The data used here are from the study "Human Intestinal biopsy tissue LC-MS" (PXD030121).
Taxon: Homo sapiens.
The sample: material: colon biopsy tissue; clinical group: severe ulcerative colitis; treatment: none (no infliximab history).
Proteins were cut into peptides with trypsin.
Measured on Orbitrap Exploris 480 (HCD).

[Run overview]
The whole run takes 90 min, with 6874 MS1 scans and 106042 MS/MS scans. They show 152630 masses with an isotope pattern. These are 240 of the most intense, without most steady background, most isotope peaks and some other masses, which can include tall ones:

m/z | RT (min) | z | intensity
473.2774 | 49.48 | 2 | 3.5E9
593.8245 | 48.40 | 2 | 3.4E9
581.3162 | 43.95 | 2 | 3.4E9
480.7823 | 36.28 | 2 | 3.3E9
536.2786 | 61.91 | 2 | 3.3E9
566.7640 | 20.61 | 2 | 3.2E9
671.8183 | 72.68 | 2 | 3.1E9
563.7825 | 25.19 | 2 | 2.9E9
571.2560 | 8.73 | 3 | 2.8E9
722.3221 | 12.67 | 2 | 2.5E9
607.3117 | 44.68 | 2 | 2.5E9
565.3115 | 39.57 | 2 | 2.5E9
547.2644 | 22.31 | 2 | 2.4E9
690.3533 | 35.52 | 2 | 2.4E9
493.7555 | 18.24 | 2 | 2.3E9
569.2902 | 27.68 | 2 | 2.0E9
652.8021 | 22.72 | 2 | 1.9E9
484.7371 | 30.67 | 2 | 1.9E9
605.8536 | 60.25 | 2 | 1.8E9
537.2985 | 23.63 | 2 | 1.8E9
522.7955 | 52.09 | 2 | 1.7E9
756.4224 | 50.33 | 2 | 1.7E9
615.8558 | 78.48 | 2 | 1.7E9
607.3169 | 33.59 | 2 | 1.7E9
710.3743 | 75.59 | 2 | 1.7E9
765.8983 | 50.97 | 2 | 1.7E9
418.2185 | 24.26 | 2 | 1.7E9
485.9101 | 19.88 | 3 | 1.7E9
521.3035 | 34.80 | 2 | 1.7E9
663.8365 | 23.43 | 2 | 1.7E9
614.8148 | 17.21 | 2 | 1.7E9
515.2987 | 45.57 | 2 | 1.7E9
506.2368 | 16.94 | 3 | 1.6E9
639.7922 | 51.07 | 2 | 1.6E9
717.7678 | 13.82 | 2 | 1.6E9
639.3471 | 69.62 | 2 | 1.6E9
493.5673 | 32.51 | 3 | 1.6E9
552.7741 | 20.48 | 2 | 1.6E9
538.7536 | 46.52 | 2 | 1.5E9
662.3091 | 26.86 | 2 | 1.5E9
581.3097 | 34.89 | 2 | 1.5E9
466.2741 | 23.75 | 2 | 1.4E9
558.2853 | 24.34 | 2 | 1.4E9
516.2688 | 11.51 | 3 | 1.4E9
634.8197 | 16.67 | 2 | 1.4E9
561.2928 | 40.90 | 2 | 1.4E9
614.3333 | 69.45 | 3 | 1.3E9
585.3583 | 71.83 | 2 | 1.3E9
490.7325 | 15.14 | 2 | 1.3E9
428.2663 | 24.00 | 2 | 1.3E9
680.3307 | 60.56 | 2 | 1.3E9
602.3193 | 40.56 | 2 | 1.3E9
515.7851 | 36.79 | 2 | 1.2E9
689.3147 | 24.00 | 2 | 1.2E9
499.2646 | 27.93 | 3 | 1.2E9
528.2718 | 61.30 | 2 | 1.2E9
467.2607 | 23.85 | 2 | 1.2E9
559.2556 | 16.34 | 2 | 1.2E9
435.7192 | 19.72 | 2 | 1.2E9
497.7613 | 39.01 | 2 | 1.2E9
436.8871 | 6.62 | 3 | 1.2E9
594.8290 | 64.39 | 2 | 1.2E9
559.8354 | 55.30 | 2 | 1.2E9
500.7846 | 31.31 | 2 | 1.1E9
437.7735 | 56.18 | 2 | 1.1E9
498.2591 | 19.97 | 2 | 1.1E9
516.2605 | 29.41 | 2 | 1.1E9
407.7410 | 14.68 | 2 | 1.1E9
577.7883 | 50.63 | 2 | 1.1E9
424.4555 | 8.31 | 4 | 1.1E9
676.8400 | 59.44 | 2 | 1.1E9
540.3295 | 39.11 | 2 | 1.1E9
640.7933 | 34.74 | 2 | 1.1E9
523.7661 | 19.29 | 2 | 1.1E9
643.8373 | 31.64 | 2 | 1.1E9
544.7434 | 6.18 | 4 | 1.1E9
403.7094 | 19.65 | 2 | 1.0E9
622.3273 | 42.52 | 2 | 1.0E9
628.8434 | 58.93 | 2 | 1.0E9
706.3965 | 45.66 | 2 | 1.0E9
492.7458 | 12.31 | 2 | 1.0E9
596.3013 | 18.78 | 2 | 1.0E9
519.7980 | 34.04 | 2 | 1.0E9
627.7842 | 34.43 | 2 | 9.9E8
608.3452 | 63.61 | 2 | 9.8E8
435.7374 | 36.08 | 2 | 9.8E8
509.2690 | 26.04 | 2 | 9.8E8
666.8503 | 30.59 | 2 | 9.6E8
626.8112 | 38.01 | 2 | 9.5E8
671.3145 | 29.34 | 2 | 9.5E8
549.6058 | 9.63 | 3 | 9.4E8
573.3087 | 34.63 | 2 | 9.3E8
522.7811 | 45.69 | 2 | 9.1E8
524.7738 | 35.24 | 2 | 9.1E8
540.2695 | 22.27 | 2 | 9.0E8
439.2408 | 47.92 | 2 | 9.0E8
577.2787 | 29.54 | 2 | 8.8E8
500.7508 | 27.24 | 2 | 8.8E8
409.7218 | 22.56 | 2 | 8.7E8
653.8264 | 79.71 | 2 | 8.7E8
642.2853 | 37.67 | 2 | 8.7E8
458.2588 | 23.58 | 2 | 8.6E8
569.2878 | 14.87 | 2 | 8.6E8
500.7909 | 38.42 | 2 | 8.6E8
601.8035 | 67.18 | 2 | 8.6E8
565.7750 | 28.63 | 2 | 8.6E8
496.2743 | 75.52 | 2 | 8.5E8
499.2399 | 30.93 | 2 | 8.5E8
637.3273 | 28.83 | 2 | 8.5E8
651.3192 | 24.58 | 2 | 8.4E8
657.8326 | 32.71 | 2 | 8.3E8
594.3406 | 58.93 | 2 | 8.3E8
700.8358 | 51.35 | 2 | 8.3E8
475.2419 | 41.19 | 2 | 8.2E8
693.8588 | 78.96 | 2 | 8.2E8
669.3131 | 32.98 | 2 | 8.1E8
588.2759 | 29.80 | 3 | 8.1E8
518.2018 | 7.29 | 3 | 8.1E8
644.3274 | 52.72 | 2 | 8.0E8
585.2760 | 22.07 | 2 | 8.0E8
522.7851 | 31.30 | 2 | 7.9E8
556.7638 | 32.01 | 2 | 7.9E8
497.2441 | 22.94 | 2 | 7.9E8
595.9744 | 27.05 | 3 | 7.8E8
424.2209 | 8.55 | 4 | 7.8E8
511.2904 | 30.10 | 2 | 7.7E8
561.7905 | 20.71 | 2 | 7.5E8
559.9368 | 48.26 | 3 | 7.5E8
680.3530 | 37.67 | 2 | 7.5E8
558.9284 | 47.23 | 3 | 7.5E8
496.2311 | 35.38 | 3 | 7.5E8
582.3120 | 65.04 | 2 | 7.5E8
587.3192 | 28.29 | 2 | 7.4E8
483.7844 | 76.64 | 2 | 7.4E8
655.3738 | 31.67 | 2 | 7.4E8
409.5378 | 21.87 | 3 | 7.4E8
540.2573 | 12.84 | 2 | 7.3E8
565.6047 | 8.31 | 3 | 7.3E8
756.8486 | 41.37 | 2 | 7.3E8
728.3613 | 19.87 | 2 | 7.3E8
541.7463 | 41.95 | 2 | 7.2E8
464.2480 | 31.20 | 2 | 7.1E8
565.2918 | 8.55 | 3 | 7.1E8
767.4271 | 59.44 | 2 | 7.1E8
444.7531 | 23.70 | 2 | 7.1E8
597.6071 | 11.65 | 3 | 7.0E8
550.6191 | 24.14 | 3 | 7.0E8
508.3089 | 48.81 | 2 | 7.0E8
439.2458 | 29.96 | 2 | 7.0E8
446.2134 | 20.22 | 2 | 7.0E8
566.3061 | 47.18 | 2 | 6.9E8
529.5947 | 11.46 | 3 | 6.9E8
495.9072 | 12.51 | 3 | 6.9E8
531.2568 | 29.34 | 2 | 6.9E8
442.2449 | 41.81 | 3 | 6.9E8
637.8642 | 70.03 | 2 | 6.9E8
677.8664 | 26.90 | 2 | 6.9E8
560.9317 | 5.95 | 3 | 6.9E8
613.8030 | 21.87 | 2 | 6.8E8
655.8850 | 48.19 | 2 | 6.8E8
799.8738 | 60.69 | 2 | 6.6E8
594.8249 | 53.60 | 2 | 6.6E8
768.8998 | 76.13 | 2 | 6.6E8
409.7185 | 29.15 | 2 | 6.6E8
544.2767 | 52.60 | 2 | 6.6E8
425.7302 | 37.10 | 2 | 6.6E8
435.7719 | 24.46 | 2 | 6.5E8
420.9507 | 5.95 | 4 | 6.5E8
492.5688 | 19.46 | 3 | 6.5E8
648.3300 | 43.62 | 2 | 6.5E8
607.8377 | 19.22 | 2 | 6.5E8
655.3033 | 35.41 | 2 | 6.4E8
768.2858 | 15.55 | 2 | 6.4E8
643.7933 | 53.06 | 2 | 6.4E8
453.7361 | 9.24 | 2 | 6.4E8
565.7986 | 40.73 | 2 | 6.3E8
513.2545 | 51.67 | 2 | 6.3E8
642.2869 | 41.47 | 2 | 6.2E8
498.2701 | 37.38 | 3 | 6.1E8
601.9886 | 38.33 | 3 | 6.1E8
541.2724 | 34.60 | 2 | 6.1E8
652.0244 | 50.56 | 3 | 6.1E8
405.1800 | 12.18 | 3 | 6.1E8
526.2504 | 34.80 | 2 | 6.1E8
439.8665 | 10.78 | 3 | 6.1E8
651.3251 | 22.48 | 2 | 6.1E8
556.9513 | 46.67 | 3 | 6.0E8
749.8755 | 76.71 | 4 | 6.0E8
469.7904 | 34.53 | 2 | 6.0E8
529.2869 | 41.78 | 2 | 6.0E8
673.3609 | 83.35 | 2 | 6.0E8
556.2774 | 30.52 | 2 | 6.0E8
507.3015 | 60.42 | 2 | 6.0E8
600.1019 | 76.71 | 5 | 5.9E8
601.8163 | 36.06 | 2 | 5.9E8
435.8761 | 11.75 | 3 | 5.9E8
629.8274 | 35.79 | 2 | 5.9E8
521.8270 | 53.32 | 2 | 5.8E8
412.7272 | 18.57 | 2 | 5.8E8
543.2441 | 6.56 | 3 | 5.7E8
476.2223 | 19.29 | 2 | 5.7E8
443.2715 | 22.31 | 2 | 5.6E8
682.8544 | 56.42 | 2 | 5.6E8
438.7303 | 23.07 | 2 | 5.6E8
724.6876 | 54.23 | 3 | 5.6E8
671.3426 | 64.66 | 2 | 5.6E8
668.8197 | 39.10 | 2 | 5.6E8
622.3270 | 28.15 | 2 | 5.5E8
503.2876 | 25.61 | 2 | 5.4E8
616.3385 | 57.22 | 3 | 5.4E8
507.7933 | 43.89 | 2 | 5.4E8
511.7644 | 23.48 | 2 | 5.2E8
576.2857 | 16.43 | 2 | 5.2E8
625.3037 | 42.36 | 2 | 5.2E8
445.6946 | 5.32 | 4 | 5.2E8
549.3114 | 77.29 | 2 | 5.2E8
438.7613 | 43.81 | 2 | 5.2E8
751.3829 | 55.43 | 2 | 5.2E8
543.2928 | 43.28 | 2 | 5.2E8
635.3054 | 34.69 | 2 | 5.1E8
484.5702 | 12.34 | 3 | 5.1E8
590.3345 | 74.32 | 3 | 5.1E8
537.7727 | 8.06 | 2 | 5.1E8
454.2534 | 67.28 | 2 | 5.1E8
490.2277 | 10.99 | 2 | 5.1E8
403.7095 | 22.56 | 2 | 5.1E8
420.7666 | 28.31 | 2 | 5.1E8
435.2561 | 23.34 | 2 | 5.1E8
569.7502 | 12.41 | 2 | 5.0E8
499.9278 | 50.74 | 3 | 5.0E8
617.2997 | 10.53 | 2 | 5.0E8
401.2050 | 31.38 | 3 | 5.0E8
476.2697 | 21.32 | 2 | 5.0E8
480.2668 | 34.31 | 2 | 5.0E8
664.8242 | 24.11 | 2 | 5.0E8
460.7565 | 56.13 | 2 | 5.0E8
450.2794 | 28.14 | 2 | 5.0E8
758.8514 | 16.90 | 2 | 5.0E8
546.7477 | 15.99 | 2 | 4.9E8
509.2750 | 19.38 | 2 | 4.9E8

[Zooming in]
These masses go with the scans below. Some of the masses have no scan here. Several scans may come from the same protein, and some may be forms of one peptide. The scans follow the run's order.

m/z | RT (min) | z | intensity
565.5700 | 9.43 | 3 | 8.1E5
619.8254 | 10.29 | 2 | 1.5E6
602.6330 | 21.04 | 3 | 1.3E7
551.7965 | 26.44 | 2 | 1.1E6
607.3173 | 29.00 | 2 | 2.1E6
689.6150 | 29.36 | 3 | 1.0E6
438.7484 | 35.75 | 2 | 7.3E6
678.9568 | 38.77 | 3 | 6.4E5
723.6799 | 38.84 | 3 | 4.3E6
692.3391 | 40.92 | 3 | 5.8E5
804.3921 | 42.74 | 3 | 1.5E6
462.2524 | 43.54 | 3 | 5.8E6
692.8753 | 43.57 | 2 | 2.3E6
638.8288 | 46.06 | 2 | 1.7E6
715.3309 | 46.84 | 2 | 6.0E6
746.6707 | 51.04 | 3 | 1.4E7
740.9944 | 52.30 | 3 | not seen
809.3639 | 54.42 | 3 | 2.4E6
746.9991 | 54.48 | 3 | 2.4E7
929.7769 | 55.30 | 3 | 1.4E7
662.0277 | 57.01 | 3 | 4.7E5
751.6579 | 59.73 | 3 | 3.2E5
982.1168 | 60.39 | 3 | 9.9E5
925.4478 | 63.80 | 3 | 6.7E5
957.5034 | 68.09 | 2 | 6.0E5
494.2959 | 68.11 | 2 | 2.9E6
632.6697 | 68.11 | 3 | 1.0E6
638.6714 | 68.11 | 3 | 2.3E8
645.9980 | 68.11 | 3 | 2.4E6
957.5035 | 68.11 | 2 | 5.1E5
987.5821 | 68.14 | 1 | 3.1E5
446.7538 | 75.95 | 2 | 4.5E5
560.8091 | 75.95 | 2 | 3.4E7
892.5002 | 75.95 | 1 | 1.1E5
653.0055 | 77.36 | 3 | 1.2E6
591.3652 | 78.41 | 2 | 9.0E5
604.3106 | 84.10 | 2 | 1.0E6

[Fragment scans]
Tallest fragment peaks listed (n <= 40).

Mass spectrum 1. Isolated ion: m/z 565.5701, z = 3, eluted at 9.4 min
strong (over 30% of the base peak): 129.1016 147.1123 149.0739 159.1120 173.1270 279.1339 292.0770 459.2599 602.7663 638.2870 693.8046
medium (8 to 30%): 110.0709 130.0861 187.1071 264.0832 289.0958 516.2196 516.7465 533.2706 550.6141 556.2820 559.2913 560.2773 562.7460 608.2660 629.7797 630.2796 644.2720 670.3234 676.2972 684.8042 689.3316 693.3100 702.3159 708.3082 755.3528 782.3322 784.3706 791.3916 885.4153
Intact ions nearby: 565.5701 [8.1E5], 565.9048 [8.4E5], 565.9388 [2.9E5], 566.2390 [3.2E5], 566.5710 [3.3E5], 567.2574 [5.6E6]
Likeliest peptide: MC[Carbamidomethyl]QAGDFTNHNGTGGK, probability 0.99
From: Peptidyl-prolyl cis-trans isomerase F, mitochondrial (PPIF, P30405)
Interpreted peaks: 110.0709: Imm-H, 129.1016: y1-H2O+, 130.0861: y1-NH3+, 147.1123: y1+, 187.1071: y2-NH3+, 264.0832: a2+, 289.0958: int. C[Carbamidomethyl]Q, 292.0770: b2+, 516.7465: y10++, 533.2706: y6+, 602.7663: y12++, 629.7797: y13-NH3++, 630.2796: y13-NH3++ iso1, 638.2870: y13++, 670.3234: y7+, 693.3100: y14-H2O++, 693.8046: y14-NH3++, 702.3159: y14++, 782.3322: y15++, 784.3706: y8+, 885.4153: y9+

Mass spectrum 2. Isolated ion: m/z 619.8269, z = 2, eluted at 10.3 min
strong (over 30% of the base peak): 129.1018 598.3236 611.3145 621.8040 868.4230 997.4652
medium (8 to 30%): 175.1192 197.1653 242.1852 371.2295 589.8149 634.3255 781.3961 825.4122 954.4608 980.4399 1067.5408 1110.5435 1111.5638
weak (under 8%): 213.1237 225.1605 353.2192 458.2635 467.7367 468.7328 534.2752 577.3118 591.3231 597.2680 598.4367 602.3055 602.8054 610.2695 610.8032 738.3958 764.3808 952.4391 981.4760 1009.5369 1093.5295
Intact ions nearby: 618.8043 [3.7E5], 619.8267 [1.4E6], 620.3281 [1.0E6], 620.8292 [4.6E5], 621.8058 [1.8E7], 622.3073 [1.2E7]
Likeliest peptide: KIESFGSK[Carbamyl]SGR, probability 0.80; or something else, probability 0.20
From: Peptidyl-prolyl cis-trans isomerase F, mitochondrial (PPIF, P30405), if the peptide is right
Interpreted peaks: 175.1192: y1+, 225.1605: b2-NH3+, 242.1852: b2+, 353.2192: b3-H2O+, 371.2295: b3+, 458.2635: b4+, 577.3118: y5+, 611.3145: precursor-NH3++, 634.3255: y6+, 764.3808: y7-NH3+, 781.3961: y7+, 868.4230: y8+, 980.4399: y9-NH3+, 997.4652: y9+, 1093.5295: y10-NH3+, 1110.5435: y10+

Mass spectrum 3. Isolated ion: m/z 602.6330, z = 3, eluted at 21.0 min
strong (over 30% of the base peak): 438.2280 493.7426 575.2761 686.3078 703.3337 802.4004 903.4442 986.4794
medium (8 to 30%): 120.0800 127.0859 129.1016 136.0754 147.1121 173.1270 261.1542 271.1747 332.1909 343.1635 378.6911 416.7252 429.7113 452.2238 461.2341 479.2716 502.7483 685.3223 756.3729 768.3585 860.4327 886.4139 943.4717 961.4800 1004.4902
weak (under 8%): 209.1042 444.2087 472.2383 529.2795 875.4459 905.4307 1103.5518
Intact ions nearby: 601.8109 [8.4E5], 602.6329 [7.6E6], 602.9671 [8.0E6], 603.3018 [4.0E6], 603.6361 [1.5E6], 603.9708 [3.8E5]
Likeliest peptide: VK[Carbamyl]AHYGGFTVQNEANK, probability 0.85; or something else, probability 0.15
From: Fibrinogen beta chain (FGB, P02675)
Interpreted peaks: 120.0800: Imm-F, 127.0859: b2-H2O++, 129.1016: y1-H2O+, 136.0754: Imm-Y, 147.1121: y1+, 209.1042: int. AH, 261.1542: y2+, 271.1747: b2+, 332.1909: y3+, 343.1635: y6-H2O++, 378.6911: b7++, 444.2087: y4-NH3+, 452.2238: b8++, 461.2341: y4+, 479.2716: b4+, 493.7426: b9-H2O++, 502.7483: b9++, 575.2761: y5+, 685.3223: y6-H2O+, 686.3078: y6-NH3+, 703.3337: y6+, 756.3729: b7+, 768.3585: y14++, 802.4004: y7+, 875.4459: a8+, 886.4139: b8-NH3+, 903.4442: b8+, 986.4794: b9-H2O+, 1004.4902: b9+, 1103.5518: b10+

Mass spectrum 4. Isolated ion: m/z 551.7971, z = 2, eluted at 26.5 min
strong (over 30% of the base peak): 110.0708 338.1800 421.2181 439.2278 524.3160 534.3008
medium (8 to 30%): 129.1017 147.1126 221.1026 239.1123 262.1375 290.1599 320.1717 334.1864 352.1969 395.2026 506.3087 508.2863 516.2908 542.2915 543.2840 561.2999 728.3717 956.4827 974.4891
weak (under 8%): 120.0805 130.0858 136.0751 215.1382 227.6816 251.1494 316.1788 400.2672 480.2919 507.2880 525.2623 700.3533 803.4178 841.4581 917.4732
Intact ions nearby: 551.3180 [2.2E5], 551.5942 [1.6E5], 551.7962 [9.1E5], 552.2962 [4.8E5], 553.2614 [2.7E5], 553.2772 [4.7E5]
Likeliest peptide: KGNLEWLDK, probability 0.99
From: Vacuolar protein-sorting-associated protein 25 (VPS25, Q9BRG1)
Interpreted peaks: 129.1017: y1-H2O+, 130.0858: y1-NH3+, 147.1126: y1+, 262.1375: y2+, 525.2623: b5-NH3+, 542.2915: b5+, 543.2840: precursor-NH3++, 561.2999: y4+, 728.3717: b6+, 803.4178: y6+, 841.4581: b7+, 917.4732: y7+, 956.4827: b8+, 974.4891: y8+

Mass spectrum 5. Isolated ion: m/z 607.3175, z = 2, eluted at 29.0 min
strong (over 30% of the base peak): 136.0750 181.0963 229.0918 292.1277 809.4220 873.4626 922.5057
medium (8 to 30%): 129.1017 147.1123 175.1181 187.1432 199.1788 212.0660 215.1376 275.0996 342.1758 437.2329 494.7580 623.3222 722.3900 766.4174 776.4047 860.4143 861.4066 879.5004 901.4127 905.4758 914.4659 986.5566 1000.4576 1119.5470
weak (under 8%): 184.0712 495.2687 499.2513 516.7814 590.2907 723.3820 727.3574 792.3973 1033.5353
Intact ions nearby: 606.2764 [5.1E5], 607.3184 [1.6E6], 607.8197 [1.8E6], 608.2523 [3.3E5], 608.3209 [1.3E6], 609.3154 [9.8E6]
Likeliest peptide: YQISVNK[Carbamyl]YR, probability 0.85; or something else, probability 0.15
From: Fibrinogen beta chain (FGB, P02675)
Interpreted peaks: 136.0750: Imm-Y, 175.1181: y1+, 275.0996: b2-NH3+, 292.1277: b2+, 516.7814: y8-H2O++, 623.3222: y4+, 722.3900: y5+, 792.3973: y6-NH3+, 809.4220: y6+, 905.4758: y7-NH3+, 922.5057: y7+, 1033.5353: y8-NH3+

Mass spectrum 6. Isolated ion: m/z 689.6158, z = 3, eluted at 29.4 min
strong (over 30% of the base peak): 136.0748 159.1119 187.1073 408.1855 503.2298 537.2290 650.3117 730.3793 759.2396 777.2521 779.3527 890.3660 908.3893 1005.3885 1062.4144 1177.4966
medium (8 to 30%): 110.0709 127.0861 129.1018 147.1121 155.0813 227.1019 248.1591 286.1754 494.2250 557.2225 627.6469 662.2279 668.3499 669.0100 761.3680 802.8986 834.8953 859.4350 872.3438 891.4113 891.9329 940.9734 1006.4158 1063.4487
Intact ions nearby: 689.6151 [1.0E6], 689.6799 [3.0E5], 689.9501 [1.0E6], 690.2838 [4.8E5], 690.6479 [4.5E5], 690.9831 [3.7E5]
Likeliest peptide: GC[Carbamidomethyl]HDGYSLDGPEEIEC[Carbamidomethyl]TK, probability 0.99
From: Beta-2-glycoprotein 1 (APOH, P02749)
Interpreted peaks: 110.0709: Imm-H, 127.0861: int. GP-CO, 129.1018: y1-H2O+, 136.0748: Imm-Y, 147.1121: y1+, 155.0813: int. GP, 227.1019: int. PE, 248.1591: y2+, 408.1855: y3+, 494.2250: y8-H2O++, 503.2298: y8++, 537.2290: y4+, 650.3117: y5+, 759.2396: b7-H2O+, 777.2521: b7+, 779.3527: y6+, 872.3438: b8-H2O+, 908.3893: y7+, 1005.3885: y17++, 1177.4966: y10+

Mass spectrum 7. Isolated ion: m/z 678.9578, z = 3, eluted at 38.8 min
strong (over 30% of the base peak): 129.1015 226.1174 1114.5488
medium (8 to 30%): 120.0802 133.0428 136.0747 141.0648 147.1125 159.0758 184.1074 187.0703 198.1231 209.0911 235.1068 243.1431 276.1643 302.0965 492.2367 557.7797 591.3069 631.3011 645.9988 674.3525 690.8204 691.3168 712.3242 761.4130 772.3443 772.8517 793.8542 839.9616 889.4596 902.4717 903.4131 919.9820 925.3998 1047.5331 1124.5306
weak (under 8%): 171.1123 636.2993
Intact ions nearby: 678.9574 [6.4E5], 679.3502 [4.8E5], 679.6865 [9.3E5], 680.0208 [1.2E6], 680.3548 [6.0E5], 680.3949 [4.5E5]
Likeliest peptide: GEDFYC[Carbamidomethyl]VTC[Carbamidomethyl]HETK[Carbamyl]FAK, probability 0.30; or something else, probability 0.70
From: Four and a half LIM domains protein 1 (FHL1, Q13642), if the peptide is right
Interpreted peaks: 120.0802: Imm-F, 129.1015: y1-H2O+, 133.0428: Imm-C(cam), 136.0747: Imm-Y, 147.1125: y1+, 159.0758: a2+, 187.0703: b2+, 302.0965: b3+, 712.3242: y11++, 793.8542: y12++

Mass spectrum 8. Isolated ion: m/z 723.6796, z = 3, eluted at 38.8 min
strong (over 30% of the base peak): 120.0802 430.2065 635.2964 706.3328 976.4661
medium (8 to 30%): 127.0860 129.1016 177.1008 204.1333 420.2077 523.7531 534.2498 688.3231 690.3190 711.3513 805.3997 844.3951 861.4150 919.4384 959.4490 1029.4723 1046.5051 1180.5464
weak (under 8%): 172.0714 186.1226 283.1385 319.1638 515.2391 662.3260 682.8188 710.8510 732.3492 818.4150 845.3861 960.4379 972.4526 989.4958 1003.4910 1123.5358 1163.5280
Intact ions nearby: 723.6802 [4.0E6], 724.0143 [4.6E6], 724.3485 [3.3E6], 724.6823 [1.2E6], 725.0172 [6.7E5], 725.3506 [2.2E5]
Likeliest peptide: KWDPYK[Carbamyl]QGFGNVATNTDGK, probability 0.90
From: Fibrinogen beta chain (FGB, P02675)
Interpreted peaks: 120.0802: Imm-F, 129.1016: y1-H2O+, 172.0714: int. GN, 186.1226: y2-H2O+, 204.1333: y2+, 319.1638: y3+, 420.2077: y4+, 430.2065: b3+, 515.2391: b8-NH3++, 523.7531: b8++, 534.2498: y5+, 635.2964: y6+, 662.3260: a5+, 682.8188: b11++, 688.3231: y7-H2O+, 690.3190: b5+, 706.3328: y7+, 732.3492: b12++, 805.3997: y8+, 844.3951: b6-NH3+, 861.4150: b6+, 919.4384: y9+, 959.4490: y10-NH3+, 972.4526: b7-NH3+, 976.4661: y10+, 1029.4723: b8-NH3+, 1046.5051: b8+, 1123.5358: y11+, 1163.5280: y12-NH3+, 1180.5464: y12+

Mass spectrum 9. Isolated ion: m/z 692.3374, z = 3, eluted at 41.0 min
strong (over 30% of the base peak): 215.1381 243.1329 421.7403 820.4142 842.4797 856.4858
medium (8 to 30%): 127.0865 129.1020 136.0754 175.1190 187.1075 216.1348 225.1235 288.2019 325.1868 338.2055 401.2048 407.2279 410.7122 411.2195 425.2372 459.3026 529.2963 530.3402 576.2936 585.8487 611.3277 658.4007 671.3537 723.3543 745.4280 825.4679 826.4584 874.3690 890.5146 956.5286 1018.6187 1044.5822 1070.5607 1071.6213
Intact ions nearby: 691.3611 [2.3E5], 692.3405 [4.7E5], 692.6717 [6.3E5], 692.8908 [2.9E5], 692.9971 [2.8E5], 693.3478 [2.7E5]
Likeliest peptide: EILSVDC[Carbamidomethyl]STNNPSQAK[Carbamyl]LR, probability 0.90
From: Clusterin (CLU, P10909)
Interpreted peaks: 175.1190: y1+, 187.1075: int. SV, 215.1381: a2+, 225.1235: b2-H2O+, 243.1329: b2+, 288.2019: y2+, 338.2055: b3-H2O+, 421.7403: y7++, 425.2372: b4-H2O+, 459.3026: y3+, 530.3402: y4+, 658.4007: y5+, 745.4280: y6+, 825.4679: y7-NH3+, 842.4797: y7+, 956.5286: y8+, 1070.5607: y9+

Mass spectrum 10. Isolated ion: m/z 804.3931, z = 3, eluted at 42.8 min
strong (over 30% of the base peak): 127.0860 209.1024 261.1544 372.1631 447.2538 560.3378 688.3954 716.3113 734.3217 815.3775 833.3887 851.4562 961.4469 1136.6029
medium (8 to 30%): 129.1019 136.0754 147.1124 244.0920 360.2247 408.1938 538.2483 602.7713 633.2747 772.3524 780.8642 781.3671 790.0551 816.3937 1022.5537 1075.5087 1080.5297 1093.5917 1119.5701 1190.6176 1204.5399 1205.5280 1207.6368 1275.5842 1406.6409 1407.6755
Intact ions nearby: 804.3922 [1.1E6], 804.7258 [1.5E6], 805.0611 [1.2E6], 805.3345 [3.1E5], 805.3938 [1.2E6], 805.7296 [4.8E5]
Likeliest peptide: AHYGGFTVQNEANK[Carbamyl]YQISVNK, probability 0.90
From: Fibrinogen beta chain (FGB, P02675)
Interpreted peaks: 129.1019: y1-H2O+, 136.0754: Imm-Y, 147.1124: y1+, 209.1024: b2+, 244.0920: int. NE, 261.1544: y2+, 360.2247: y3+, 372.1631: b3+, 408.1938: b8-H2O++, 447.2538: y4+, 538.2483: b10++, 560.3378: y5+, 602.7713: b11++, 633.2747: b6+, 688.3954: y6+, 716.3113: b7-H2O+, 734.3217: b7+, 772.3524: b14-NH3++, 780.8642: b14++, 781.3671: b14++ iso1, 815.3775: b8-H2O+, 833.3887: b8+, 851.4562: y7+, 961.4469: b9+, 1022.5537: y8+, 1119.5701: y9-NH3+, 1136.6029: y9+, 1190.6176: y10-NH3+, 1204.5399: b11+, 1207.6368: y10+

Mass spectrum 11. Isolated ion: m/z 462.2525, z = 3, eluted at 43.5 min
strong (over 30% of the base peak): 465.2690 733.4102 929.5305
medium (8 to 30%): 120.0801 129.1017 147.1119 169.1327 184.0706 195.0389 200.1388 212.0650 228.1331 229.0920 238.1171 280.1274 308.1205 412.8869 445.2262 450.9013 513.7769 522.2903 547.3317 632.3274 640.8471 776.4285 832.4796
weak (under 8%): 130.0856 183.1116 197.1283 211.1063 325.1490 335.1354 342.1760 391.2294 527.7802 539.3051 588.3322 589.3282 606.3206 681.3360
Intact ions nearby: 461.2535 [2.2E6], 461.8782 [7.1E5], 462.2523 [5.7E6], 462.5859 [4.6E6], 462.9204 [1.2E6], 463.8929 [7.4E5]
Likeliest peptide: NNLNPVWRPFK, probability 0.99
From: Copine-3 (CPNE3, O75131)
Interpreted peaks: 120.0801: Imm-F, 129.1017: y1-H2O+, 130.0856: y1-NH3+, 147.1119: y1+, 169.1327: int. PV-CO, 197.1283: int. PV, 200.1388: int. NL-CO, 212.0650: b2-NH3+, 228.1331: int. NL, 229.0920: b2+, 325.1490: b3-NH3+, 342.1760: b3+, 391.2294: y3+, 465.2690: y7++, 513.7769: y8-NH3++, 522.2903: y8++, 539.3051: int. PVWR, 547.3317: y4+, 733.4102: y5+, 832.4796: y6+, 929.5305: y7+

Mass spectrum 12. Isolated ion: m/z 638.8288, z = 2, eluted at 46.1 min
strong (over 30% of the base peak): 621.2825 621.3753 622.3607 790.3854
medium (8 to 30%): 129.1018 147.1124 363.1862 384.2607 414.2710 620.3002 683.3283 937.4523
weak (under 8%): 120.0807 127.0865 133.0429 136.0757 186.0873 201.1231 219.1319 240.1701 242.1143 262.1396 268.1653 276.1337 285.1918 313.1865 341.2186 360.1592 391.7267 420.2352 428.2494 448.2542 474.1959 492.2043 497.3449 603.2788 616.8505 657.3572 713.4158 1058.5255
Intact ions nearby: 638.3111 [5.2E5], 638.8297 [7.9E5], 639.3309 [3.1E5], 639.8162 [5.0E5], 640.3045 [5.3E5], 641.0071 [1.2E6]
Likeliest peptide: K[Carbamyl]IVITDC[Carbamidomethyl]GQLS, probability 0.35; or something else, probability 0.65
From: Peptidyl-prolyl cis-trans isomerase F, mitochondrial (PPIF, P30405), if the peptide is right
Interpreted peaks: 133.0429: Imm-C(cam), 201.1231: y2-H2O+, 219.1319: y2+, 268.1653: b2-NH3+, 285.1918: b2+, 384.2607: b3+, 497.3449: b4+, 713.4158: b6+, 1058.5255: b9+

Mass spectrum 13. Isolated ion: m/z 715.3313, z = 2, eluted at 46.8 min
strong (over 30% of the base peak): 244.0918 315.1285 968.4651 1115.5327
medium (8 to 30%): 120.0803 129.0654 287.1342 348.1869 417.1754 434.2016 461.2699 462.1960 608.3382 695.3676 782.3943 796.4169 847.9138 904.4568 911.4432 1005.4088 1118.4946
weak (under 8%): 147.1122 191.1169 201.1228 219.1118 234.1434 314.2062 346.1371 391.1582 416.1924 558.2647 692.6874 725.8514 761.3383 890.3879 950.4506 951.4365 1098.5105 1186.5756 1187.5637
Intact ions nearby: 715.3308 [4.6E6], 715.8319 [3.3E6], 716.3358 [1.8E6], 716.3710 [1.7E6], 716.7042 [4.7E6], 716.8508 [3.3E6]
Likeliest peptide: AGDAFGDTSFLNSK, probability 0.99
From: Cdc42 effector protein 4 (CDC42EP4, Q9H3Q1)
Interpreted peaks: 120.0803: Imm-F, 129.0654: b2+, 147.1122: y1+, 191.1169: int. AF-CO, 219.1118: int. AF, 234.1434: y2+, 244.0918: b3+, 287.1342: a4+, 315.1285: b4+, 348.1869: y3+, 391.1582: int. GDAF, 434.2016: a5+, 461.2699: y4+, 462.1960: b5+, 558.2647: y10++, 608.3382: y5+, 695.3676: y6+, 796.4169: y7+, 911.4432: y8+, 950.4506: y9-H2O+, 951.4365: y9-NH3+, 968.4651: y9+, 1098.5105: y10-NH3+, 1115.5327: y10+, 1186.5756: y11+

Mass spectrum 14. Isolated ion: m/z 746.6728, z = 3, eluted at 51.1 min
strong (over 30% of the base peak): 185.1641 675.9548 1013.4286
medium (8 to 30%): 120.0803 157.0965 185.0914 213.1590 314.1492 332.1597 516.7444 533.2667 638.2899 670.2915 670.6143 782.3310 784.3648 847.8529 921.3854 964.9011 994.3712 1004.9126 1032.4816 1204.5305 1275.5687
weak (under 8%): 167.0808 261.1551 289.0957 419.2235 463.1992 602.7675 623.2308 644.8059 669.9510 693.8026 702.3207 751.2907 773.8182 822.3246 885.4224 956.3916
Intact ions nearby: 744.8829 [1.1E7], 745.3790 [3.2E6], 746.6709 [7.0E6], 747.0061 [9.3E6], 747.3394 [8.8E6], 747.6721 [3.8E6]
Against scan 1, the neutral mass is about 543.31 Da heavier. Recurring here: scan 1's y6+, y8+, y9+, y10++, y12++, y13++, y14++ and y15++.
Likeliest peptide: VIPSFMC[Carbamidomethyl]QAGDFTNHNGTGGK, probability 0.99
From: Peptidyl-prolyl cis-trans isomerase F, mitochondrial (PPIF, P30405)
Interpreted peaks: 120.0803: Imm-F, 157.0965: int. PS-CO, 167.0808: int. PS-H2O, 185.0914: int. PS, 185.1641: a2+, 213.1590: b2+, 261.1551: y3+, 289.0957: int. C[Carbamidomethyl]Q, 314.1492: int. PSF-H2O, 332.1597: int. PSF, 419.2235: y5+, 463.1992: int. PSFM, 516.7444: y10++, 533.2667: y6+, 602.7675: y12++, 623.2308: int. PSFMC[Carbamidomethyl], 638.2899: y13++, 675.9548: y19+++, 693.8026: y14-NH3++, 702.3207: y14++, 751.2907: int. PSFMC[Carbamidomethyl]Q, 773.8182: y15-NH3++, 782.3310: y15++, 784.3648: y8+, 847.8529: y16++, 885.4224: y9+, 921.3854: y17++, 956.3916: y18-NH3++, 964.9011: y18++, 1004.9126: y19-NH3++, 1013.4286: y19++, 1032.4816: y10+, 1204.5305: y12+, 1275.5687: y13+

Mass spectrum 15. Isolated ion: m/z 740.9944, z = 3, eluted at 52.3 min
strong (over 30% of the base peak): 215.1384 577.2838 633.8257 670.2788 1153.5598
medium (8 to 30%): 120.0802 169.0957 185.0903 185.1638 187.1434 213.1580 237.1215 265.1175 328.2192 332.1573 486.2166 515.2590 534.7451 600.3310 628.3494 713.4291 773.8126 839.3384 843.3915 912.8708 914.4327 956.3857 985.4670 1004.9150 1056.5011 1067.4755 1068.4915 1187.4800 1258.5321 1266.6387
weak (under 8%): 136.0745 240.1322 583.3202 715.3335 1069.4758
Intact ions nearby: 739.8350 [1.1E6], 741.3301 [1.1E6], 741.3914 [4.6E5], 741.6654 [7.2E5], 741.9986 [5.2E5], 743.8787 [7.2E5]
Likeliest peptide: VIPSFMC[Carbamidomethyl]QAGDFTN[Ammonia-loss]HNGTGGK, probability 0.15; or VIPSFMC[Carbamidomethyl]QAGDFTNHN[Ammonia-loss]GTGGK, probability 0.15; or something else, probability 0.70
The site of the modification is ambiguous.
From: Peptidyl-prolyl cis-trans isomerase F, mitochondrial (PPIF, P30405), if the peptide is right
Interpreted peaks, taking the likeliest candidate: 120.0802: Imm-F, 185.1638: a2+, 213.1580: b2+, 332.1573: int. PSF, 515.2590: y6-H2O+, 670.2788: y19+++, 773.8126: y15++, 839.3384: y16++, 912.8708: y17++, 956.3857: y18++, 1004.9150: y19++, 1258.5321: y13+

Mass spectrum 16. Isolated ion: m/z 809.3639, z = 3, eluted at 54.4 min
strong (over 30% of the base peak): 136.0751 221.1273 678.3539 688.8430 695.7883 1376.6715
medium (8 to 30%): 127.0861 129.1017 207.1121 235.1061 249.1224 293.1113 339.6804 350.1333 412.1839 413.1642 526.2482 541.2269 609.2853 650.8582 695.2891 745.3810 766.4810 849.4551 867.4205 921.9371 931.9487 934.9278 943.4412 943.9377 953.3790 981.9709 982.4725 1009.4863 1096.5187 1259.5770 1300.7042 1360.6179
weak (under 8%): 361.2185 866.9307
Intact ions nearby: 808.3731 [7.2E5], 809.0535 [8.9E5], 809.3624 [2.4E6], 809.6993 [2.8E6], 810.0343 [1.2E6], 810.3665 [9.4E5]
Likeliest peptide: TFYEPGEEITYSC[Carbamidomethyl]K[Carbamyl]PGYVSR, probability 0.90
From: Beta-2-glycoprotein 1 (APOH, P02749)
Interpreted peaks: 136.0751: Imm-Y, 221.1273: a2+, 249.1224: b2+, 293.1113: int. YE, 339.6804: y6++, 361.2185: y3+, 412.1839: b3+, 413.1642: int. EPGE, 526.2482: int. PGEEI, 541.2269: b4+, 678.3539: y6+, 849.4551: y7+, 934.9278: y16-NH3++, 943.4412: y16++, 943.9377: y16++ iso1, 953.3790: b8+, 1009.4863: y8+, 1096.5187: y9+, 1259.5770: y10+, 1360.6179: y11+

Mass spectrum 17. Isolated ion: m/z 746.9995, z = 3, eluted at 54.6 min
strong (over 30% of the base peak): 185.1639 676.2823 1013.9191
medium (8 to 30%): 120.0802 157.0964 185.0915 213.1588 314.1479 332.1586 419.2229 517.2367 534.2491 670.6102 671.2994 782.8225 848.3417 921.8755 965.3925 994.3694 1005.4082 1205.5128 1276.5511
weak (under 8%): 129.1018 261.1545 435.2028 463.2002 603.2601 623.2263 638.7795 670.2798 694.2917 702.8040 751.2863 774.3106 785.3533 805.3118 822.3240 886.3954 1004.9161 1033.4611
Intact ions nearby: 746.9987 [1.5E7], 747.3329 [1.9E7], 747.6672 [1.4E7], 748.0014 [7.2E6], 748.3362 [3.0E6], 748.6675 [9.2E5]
Against scan 14, this peptide measures about 0.98 Da heavier. Shared peaks include scan 14's b2+, y3+ and y5+. Moved by the same mass, divided by the ion's charge: scan 14's y6+ to 534.2491, y8+ to 785.3533, y9+ to 886.3954, y10+ to 1033.4611, y10++ to 517.2367.
Likeliest peptide: VIPSFMC[Carbamidomethyl]QAGDFTNHN[Deamidated]GTGGK, probability 0.99
From: Peptidyl-prolyl cis-trans isomerase F, mitochondrial (PPIF, P30405)
Interpreted peaks: 120.0802: Imm-F, 129.1018: y1-H2O+, 157.0964: int. PS-CO, 185.0915: int. PS, 185.1639: a2+, 213.1588: b2+, 261.1545: y3+, 314.1479: int. PSF-H2O, 332.1586: int. PSF, 419.2229: y5+, 463.2002: int. PSFM, 517.2367: y10++, 534.2491: y6+, 603.2601: y12++, 623.2263: int. PSFMC[Carbamidomethyl], 638.7795: y13++, 676.2823: y19+++, 694.2917: y14-NH3++, 702.8040: y14++, 751.2863: int. PSFMC[Carbamidomethyl]Q, 774.3106: y15-NH3++, 782.8225: y15++, 785.3533: y8+, 848.3417: y16++, 886.3954: y9+, 921.8755: y17++, 965.3925: y18++, 1004.9161: y19-H2O++, 1005.4082: y19-NH3++, 1013.9191: y19++, 1033.4611: y10+, 1205.5128: y12+, 1276.5511: y13+

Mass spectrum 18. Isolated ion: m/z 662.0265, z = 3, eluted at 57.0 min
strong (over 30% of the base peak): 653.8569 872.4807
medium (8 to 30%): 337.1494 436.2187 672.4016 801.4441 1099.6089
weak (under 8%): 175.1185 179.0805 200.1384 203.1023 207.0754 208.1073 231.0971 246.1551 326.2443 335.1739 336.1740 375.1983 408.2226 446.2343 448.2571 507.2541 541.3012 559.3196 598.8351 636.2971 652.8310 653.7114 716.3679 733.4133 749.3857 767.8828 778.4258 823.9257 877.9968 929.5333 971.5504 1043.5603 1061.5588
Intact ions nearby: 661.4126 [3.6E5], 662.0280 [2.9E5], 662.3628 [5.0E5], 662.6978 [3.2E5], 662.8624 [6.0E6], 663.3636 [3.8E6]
Likeliest peptide: TEVVK[Carbamyl]NNLNPVWRPFK, probability 0.35; or something else, probability 0.65
From: Copine-3 (CPNE3, O75131), if the peptide is right
Interpreted peaks: 203.1023: a2+, 231.0971: b2+, 733.4133: y5+, 778.4258: y12++, 929.5333: y7+

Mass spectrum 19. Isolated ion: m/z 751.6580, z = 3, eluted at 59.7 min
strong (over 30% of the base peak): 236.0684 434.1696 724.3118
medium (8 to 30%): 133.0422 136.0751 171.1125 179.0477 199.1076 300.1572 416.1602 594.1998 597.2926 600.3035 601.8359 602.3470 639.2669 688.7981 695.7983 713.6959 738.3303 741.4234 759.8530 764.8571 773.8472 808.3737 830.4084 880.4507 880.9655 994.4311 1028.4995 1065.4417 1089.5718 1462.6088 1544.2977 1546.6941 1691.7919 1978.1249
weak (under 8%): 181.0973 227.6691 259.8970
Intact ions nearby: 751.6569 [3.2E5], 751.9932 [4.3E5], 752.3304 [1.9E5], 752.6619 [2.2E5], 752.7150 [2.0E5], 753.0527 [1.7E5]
Likeliest peptide: APDAGGC[Carbamidomethyl]LHADPDLGVLC[Carbamidomethyl]PTGC[Carbamidomethyl], probability 0.90
From: Fibrinogen beta chain (FGB, P02675)
Interpreted peaks: 133.0422: Imm-C(cam), 171.1125: int. LG, 179.0477: y1+, 181.0973: int. PT-H2O, 199.1076: int. PT, 236.0684: y2+, 416.1602: y4-H2O+, 434.1696: y4+, 594.1998: y5+, 639.2669: b13++, 695.7983: b14++, 724.3118: b15++, 764.8571: b16-H2O++, 773.8472: b16++, 830.4084: b17++, 1065.4417: b11+, 1546.6941: b16+

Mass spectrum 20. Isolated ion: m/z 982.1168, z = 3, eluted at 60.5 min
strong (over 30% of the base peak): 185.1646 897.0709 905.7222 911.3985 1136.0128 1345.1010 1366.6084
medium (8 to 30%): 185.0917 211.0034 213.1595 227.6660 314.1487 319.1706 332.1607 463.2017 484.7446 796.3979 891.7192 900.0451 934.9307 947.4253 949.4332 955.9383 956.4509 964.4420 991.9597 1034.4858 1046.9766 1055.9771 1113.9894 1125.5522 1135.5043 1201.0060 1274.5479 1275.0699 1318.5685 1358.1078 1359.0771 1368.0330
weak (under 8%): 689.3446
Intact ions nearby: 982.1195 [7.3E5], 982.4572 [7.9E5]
Likeliest peptide: unidentified

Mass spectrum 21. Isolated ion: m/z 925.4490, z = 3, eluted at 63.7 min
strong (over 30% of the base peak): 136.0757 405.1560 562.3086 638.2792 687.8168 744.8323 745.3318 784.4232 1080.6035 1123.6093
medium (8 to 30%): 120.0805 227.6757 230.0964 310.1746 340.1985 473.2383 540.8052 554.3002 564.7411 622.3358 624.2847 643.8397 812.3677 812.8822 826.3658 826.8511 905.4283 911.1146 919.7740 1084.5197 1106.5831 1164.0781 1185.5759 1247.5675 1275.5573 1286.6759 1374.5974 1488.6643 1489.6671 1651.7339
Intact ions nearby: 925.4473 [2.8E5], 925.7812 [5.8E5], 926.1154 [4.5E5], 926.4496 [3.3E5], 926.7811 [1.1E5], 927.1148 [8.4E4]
Likeliest peptide: C[Carbamidomethyl]PFPSRPDNGFVNYPAK[Carbamyl]PTLYYK, probability 0.40; or something else, probability 0.60
From: Beta-2-glycoprotein 1 (APOH, P02749), if the peptide is right
Interpreted peaks: 120.0805: Imm-F, 136.0757: Imm-Y, 230.0964: a2+, 310.1746: y2+, 340.1985: int. PAK[Carbamyl], 405.1560: b3+, 473.2383: y3+, 562.3086: y9++, 564.7411: b10++, 638.2792: b11++, 643.8397: y10++, 687.8168: b12++, 744.8323: b13++, 745.3318: b6+, 784.4232: y6+, 826.3658: b14++, 919.7740: precursor-NH3+++, 1106.5831: y9-NH3+, 1123.6093: y9+, 1185.5759: y20++, 1275.5573: b11+, 1286.6759: y10+, 1488.6643: b13+, 1489.6671: b13+ iso1, 1651.7339: b14+

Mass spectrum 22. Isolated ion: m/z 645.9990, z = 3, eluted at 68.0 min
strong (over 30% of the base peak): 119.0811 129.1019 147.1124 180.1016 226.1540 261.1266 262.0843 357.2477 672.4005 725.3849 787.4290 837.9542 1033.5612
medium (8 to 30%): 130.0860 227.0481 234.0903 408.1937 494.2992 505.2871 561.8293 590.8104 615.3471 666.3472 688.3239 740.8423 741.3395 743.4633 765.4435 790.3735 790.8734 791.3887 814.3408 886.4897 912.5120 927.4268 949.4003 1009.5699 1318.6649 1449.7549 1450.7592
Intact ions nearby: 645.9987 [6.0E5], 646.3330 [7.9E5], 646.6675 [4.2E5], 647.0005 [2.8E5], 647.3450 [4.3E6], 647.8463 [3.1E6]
Likeliest peptide: no reliable match

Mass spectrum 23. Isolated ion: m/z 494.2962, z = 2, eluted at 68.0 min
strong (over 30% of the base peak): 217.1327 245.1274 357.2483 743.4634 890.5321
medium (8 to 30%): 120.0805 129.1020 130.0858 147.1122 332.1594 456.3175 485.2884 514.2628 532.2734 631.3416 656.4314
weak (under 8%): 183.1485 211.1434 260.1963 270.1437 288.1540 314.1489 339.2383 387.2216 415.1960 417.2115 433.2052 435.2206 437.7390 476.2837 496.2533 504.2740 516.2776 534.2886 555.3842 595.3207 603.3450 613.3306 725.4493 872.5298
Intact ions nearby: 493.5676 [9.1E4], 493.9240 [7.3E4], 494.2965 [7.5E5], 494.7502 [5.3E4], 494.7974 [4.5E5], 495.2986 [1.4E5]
Likeliest peptide: PFSTVVPLK, probability 0.99
From: Beta-2-glycoprotein 1 (APOH, P02749)
Interpreted peaks: 120.0805: Imm-F, 129.1020: y1-H2O+, 130.0858: y1-NH3+, 147.1122: y1+, 183.1485: int. PL-CO, 211.1434: int. PL, 217.1327: a2+, 245.1274: b2+, 260.1963: y2+, 270.1437: int. STV-H2O, 288.1540: int. STV, 314.1489: b3-H2O+, 332.1594: b3+, 339.2383: y3-H2O+, 357.2483: y3+, 387.2216: int. STVV, 415.1960: b4-H2O+, 433.2052: b4+, 435.2206: int. FSTV, 456.3175: y4+, 485.2884: precursor-H2O++, 514.2628: b5-H2O+, 532.2734: b5+, 555.3842: y5+, 603.3450: a6+, 613.3306: b6-H2O+, 631.3416: b6+, 656.4314: y6+, 725.4493: y7-H2O+, 743.4634: y7+, 890.5321: y8+

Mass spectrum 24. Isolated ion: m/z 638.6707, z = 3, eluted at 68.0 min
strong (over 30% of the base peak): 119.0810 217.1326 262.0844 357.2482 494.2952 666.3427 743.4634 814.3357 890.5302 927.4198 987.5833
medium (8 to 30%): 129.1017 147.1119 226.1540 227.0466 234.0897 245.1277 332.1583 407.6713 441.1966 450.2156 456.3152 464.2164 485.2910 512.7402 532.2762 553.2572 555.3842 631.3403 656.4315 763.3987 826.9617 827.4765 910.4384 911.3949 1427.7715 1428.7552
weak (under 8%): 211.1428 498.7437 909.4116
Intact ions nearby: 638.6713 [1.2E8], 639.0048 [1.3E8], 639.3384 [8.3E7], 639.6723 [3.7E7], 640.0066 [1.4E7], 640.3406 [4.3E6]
Against scan 23, this peptide measures about 926.41 Da heavier. The two peak together, so the shorter may have broken off the longer in the ion source. Shared peaks include that scan's y1+, y3+, y4+, y5+, y6+, y7+ and y8+.
Likeliest peptide: TC[Carbamidomethyl]PKPDDLPFSTVVPLK, probability 0.99
From: Beta-2-glycoprotein 1 (APOH, P02749)
Interpreted peaks: 129.1017: y1-H2O+, 147.1119: y1+, 211.1428: int. LP, 217.1326: int. PF-CO, 226.1540: int. PK, 234.0897: a2+, 245.1277: int. PF, 262.0844: b2+, 332.1583: int. PFS, 357.2482: y3+, 407.6713: b7++, 441.1966: int. PDDL, 456.3152: y4+, 464.2164: b8++, 485.2910: y9-H2O++, 494.2952: y9++, 512.7402: b9++, 532.2762: int. PFSTV, 553.2572: int. PKPDD, 555.3842: y5+, 631.3403: int. PFSTVV, 656.4315: y6+, 666.3427: int. PKPDDL, 743.4634: y7+, 814.3357: b7+, 826.9617: y15++, 890.5302: y8+, 909.4116: b8-H2O+, 927.4198: b8+, 987.5833: y9+, 1427.7715: y13+

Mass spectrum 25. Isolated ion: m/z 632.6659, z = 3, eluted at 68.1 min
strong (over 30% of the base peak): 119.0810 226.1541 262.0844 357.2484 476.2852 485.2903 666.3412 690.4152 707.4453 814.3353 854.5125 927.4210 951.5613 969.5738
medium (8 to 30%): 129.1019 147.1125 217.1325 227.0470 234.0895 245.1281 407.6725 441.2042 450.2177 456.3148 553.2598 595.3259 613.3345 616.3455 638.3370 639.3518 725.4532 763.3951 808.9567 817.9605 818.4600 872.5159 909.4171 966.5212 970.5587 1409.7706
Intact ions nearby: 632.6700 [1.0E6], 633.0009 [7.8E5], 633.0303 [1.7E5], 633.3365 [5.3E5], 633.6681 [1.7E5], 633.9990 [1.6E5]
Relative to scan 24, the neutral mass is about 18.01 Da lighter. Recurring here: scan 24's b2+, b7+, b7++, b8+, y1+, y3+ and y4+. Moved by the same mass, divided by the ion's charge: that scan's y7+ to 725.4532, y8+ to 872.5159, y9+ to 969.5738, y9++ to 485.2903, y13+ to 1409.7706.
Likeliest peptide: TC[Carbamidomethyl]PKPDDLPFST[Dehydrated]VVPLK, probability 0.55; or TC[Carbamidomethyl]PKPDDLPFS[Dehydrated]TVVPLK, probability 0.35
The site of the modification is ambiguous.
From: Beta-2-glycoprotein 1 (APOH, P02749)
Interpreted peaks, taking the likeliest candidate: 129.1019: y1-H2O+, 147.1125: y1+, 217.1325: int. PF-CO, 226.1541: int. PK, 234.0895: a2+, 245.1281: int. PF, 262.0844: b2+, 357.2484: y3+, 407.6725: b7++, 456.3148: y4+, 476.2852: y9-H2O++, 485.2903: y9++, 553.2598: int. PKPDD, 613.3345: int. PFST[Dehydrated]VV, 666.3412: int. PKPDDL, 707.4453: y7-H2O+, 725.4532: y7+, 808.9567: y15-H2O++, 814.3353: b7+, 817.9605: y15++, 818.4600: y15++ iso1, 854.5125: y8-H2O+, 872.5159: y8+, 909.4171: b8-H2O+, 927.4210: b8+, 951.5613: y9-H2O+, 969.5738: y9+, 1409.7706: y13+

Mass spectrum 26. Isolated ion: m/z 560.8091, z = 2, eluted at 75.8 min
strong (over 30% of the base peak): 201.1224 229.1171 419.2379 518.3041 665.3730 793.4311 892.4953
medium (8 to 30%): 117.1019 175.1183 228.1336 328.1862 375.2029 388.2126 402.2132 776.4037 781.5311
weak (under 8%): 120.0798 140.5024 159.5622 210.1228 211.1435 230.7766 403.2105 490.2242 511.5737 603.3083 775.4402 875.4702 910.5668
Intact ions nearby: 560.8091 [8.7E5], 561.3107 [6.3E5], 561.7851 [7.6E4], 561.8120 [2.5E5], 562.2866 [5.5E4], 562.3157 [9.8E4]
Likeliest peptide: DIVQFVPFR, probability 0.99
From: Copine-3 (CPNE3, O75131) (or a close relative)
Interpreted peaks: 120.0798: Imm-F, 175.1183: y1+, 201.1224: a2+, 228.1336: int. VQ, 229.1171: b2+, 328.1862: b3+, 375.2029: int. VQF, 402.2132: y3-NH3+, 419.2379: y3+, 518.3041: y4+, 603.3083: b5+, 665.3730: y5+, 776.4037: y6-NH3+, 793.4311: y6+, 875.4702: y7-NH3+, 892.4953: y7+

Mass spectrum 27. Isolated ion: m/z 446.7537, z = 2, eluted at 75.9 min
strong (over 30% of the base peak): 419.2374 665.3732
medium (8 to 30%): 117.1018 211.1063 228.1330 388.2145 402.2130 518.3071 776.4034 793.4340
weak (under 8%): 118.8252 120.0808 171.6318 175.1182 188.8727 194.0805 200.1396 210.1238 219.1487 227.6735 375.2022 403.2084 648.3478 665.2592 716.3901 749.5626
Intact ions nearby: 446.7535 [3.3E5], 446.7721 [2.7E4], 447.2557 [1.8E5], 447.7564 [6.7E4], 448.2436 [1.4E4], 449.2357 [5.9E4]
Against scan 26, the neutral mass is about 228.11 Da lighter. The two peak together, so the shorter may have broken off the longer in the ion source. Shared peaks include that scan's y1+, y3+, y4+, y5+ and y6+. Shifted by that mass: scan 26's b5+ to 375.2022 (b3+ here).
Likeliest peptide: VQFVPFR, probability 0.99
From: Copine-3 (CPNE3, O75131) (or a close relative)
Interpreted peaks: 120.0808: Imm-F, 175.1182: y1+, 200.1396: a2+, 210.1238: b2-H2O+, 211.1063: b2-NH3+, 228.1330: b2+, 375.2022: b3+, 402.2130: y3-NH3+, 419.2374: y3+, 518.3071: y4+, 648.3478: y5-NH3+, 665.3732: y5+, 776.4034: y6-NH3+, 793.4340: y6+

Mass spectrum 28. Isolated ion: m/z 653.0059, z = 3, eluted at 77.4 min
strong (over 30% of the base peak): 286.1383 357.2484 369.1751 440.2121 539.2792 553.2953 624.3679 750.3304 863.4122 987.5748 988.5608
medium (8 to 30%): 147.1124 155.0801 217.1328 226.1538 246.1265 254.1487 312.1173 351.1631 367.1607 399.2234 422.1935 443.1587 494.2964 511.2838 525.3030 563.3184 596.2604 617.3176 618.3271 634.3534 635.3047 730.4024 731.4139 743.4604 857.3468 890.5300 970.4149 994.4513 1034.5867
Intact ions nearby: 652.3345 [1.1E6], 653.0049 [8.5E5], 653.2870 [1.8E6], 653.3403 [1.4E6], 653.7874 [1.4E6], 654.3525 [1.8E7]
Likeliest peptide: TC[Carbamidomethyl]PK[Carbamyl]PDDLPFSTVVPLK, probability 0.20; or [Carbamyl]-TC[Carbamidomethyl]PKPDDLPFSTVVPLK, probability 0.15; or something else, probability 0.65
The site of the modification is ambiguous.
From: Beta-2-glycoprotein 1 (APOH, P02749), if the peptide is right
Interpreted peaks, taking the likeliest candidate: 147.1124: y1+, 357.2484: y3+, 494.2964: y9++, 743.4604: y7+, 857.3468: b7+, 890.5300: y8+, 970.4149: b8+, 987.5748: y9+

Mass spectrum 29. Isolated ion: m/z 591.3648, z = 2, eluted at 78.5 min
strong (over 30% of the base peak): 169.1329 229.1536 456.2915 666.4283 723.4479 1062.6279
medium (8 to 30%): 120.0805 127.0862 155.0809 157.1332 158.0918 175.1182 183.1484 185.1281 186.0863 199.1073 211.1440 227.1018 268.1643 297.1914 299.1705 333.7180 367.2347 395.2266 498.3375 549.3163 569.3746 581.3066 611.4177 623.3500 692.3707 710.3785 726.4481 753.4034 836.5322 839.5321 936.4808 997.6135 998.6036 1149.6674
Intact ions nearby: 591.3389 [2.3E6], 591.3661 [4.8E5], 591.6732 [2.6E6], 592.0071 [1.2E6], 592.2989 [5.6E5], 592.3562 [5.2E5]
Likeliest peptide: LASALDLPLLR, probability 0.90
From: WASH complex subunit 5 (WASHC5, Q12768)
Interpreted peaks: 157.1332: a2+, 158.0918: y1-NH3+, 175.1182: y1+, 185.1281: b2+, 498.3375: y4+, 611.4177: y5+, 726.4481: y6+, 839.5321: y7+
Likely co-fragmented peptide: NALGPGLSPELGPLPALR, charge 3, m/z 591.34; its peaks: 186.0863: b2+, 299.1705: b3+, 456.2915: y4+, 569.3746: y5+, 623.3500: b7+, 666.4283: y6+, 710.3785: b8+, 723.4479: y7+, 836.5322: y8+, 936.4808: b10+, 1062.6279: y10+

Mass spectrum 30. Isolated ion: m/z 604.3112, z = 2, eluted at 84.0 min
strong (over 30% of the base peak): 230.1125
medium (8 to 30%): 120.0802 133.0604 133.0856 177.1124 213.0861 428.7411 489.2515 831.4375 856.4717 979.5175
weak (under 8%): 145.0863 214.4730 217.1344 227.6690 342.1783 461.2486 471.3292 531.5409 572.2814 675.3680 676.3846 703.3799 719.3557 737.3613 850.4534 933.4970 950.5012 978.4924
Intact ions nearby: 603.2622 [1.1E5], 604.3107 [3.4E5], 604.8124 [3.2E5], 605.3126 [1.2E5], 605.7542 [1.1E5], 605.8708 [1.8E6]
Likeliest peptide: FPPFFTLQPN, probability 0.99
From: Vacuolar protein-sorting-associated protein 25 (VPS25, Q9BRG1)
Interpreted peaks: 120.0802: Imm-F, 133.0604: y1+, 213.0861: y2-NH3+, 217.1344: a2+, 230.1125: y2+, 342.1783: b3+, 489.2515: b4+, 703.3799: int. PPFFTL, 719.3557: b6-H2O+, 737.3613: b6+, 850.4534: b7+, 978.4924: b8+

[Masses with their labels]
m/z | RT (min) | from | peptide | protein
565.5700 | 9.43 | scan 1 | MC[Carbamidomethyl]QAGDFTNHNGTGGK | PPIF
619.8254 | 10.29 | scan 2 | KIESFGSK[Carbamyl]SGR (uncertain) | PPIF, if the peptide is right
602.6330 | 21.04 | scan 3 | VK[Carbamyl]AHYGGFTVQNEANK | FGB
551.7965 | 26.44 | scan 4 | KGNLEWLDK | VPS25
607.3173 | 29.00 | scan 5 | YQISVNK[Carbamyl]YR | FGB
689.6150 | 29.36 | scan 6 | GC[Carbamidomethyl]HDGYSLDGPEEIEC[Carbamidomethyl]TK | APOH
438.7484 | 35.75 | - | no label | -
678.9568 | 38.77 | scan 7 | GEDFYC[Carbamidomethyl]VTC[Carbamidomethyl]HETK[Carbamyl]FAK (only a guess) | FHL1, if the peptide is right
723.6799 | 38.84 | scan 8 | KWDPYK[Carbamyl]QGFGNVATNTDGK | FGB
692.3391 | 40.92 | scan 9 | EILSVDC[Carbamidomethyl]STNNPSQAK[Carbamyl]LR | CLU
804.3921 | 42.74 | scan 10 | AHYGGFTVQNEANK[Carbamyl]YQISVNK | FGB
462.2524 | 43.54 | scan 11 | NNLNPVWRPFK | CPNE3
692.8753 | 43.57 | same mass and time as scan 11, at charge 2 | NNLNPVWRPFK | CPNE3
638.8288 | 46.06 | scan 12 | K[Carbamyl]IVITDC[Carbamidomethyl]GQLS (only a guess) | PPIF, if the peptide is right
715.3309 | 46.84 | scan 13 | AGDAFGDTSFLNSK | CDC42EP4
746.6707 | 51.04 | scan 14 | VIPSFMC[Carbamidomethyl]QAGDFTNHNGTGGK | PPIF
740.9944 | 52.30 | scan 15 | VIPSFMC[Carbamidomethyl]QAGDFTN[Ammonia-loss]HNGTGGK (only a guess) | PPIF, if the peptide is right
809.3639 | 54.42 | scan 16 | TFYEPGEEITYSC[Carbamidomethyl]K[Carbamyl]PGYVSR | APOH
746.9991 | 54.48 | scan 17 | VIPSFMC[Carbamidomethyl]QAGDFTNHN[Deamidated]GTGGK | PPIF
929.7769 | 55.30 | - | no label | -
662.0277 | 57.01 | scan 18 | TEVVK[Carbamyl]NNLNPVWRPFK (only a guess) | CPNE3, if the peptide is right
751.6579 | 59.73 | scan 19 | APDAGGC[Carbamidomethyl]LHADPDLGVLC[Carbamidomethyl]PTGC[Carbamidomethyl] | FGB
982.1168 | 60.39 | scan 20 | no label | -
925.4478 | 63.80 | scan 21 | C[Carbamidomethyl]PFPSRPDNGFVNYPAK[Carbamyl]PTLYYK (only a guess) | APOH, if the peptide is right
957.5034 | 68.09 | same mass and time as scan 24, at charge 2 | TC[Carbamidomethyl]PKPDDLPFSTVVPLK | APOH
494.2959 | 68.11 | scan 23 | PFSTVVPLK | APOH
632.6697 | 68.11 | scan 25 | TC[Carbamidomethyl]PKPDDLPFST[Dehydrated]VVPLK (site uncertain) | APOH
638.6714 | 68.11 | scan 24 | TC[Carbamidomethyl]PKPDDLPFSTVVPLK | APOH
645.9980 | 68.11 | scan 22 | no label | -
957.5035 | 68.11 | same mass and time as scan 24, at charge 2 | TC[Carbamidomethyl]PKPDDLPFSTVVPLK | APOH
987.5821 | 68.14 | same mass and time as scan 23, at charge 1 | PFSTVVPLK | APOH
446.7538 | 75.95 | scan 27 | VQFVPFR | CPNE3 (or a close relative)
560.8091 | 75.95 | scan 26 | DIVQFVPFR | CPNE3 (or a close relative)
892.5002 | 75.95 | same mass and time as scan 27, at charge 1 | VQFVPFR | CPNE3 (or a close relative)
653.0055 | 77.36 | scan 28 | TC[Carbamidomethyl]PK[Carbamyl]PDDLPFSTVVPLK (only a guess) | APOH, if the peptide is right
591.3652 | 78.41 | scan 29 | LASALDLPLLR | WASHC5
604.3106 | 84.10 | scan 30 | FPPFFTLQPN | VPS25

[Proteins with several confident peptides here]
- Scans 1, 14 and 17: 2 peptides of Peptidyl-prolyl cis-trans isomerase F, mitochondrial (PPIF, P30405). These scans cover residues 98-118 of its 207 residues. Scans 2, 12 and 15 may belong here too.
- Scans 3, 5, 8, 10 and 19: 5 peptides of Fibrinogen beta chain (FGB, P02675). These scans cover residues 89-110, 295-313 and 352-376 of its 491 residues.
- Scans 4 and 30: 2 peptides of Vacuolar protein-sorting-associated protein 25 (VPS25, Q9BRG1). These scans cover residues 13-22 and 84-92 of its 176 residues.
- Scans 6, 16, 23, 24 and 25: 4 peptides of Beta-2-glycoprotein 1 (APOH, P02749). These scans cover residues 22-58 and 233-250 of its 345 residues. Scans 21 and 28 may belong here too.
- Scans 11, 26 and 27: 3 peptides of Copine-3 (CPNE3, O75131). These scans cover residues 185-195 and 485-493 of its 537 residues. 2 of the peptides could also come from a close relative. Scan 18 may belong here too.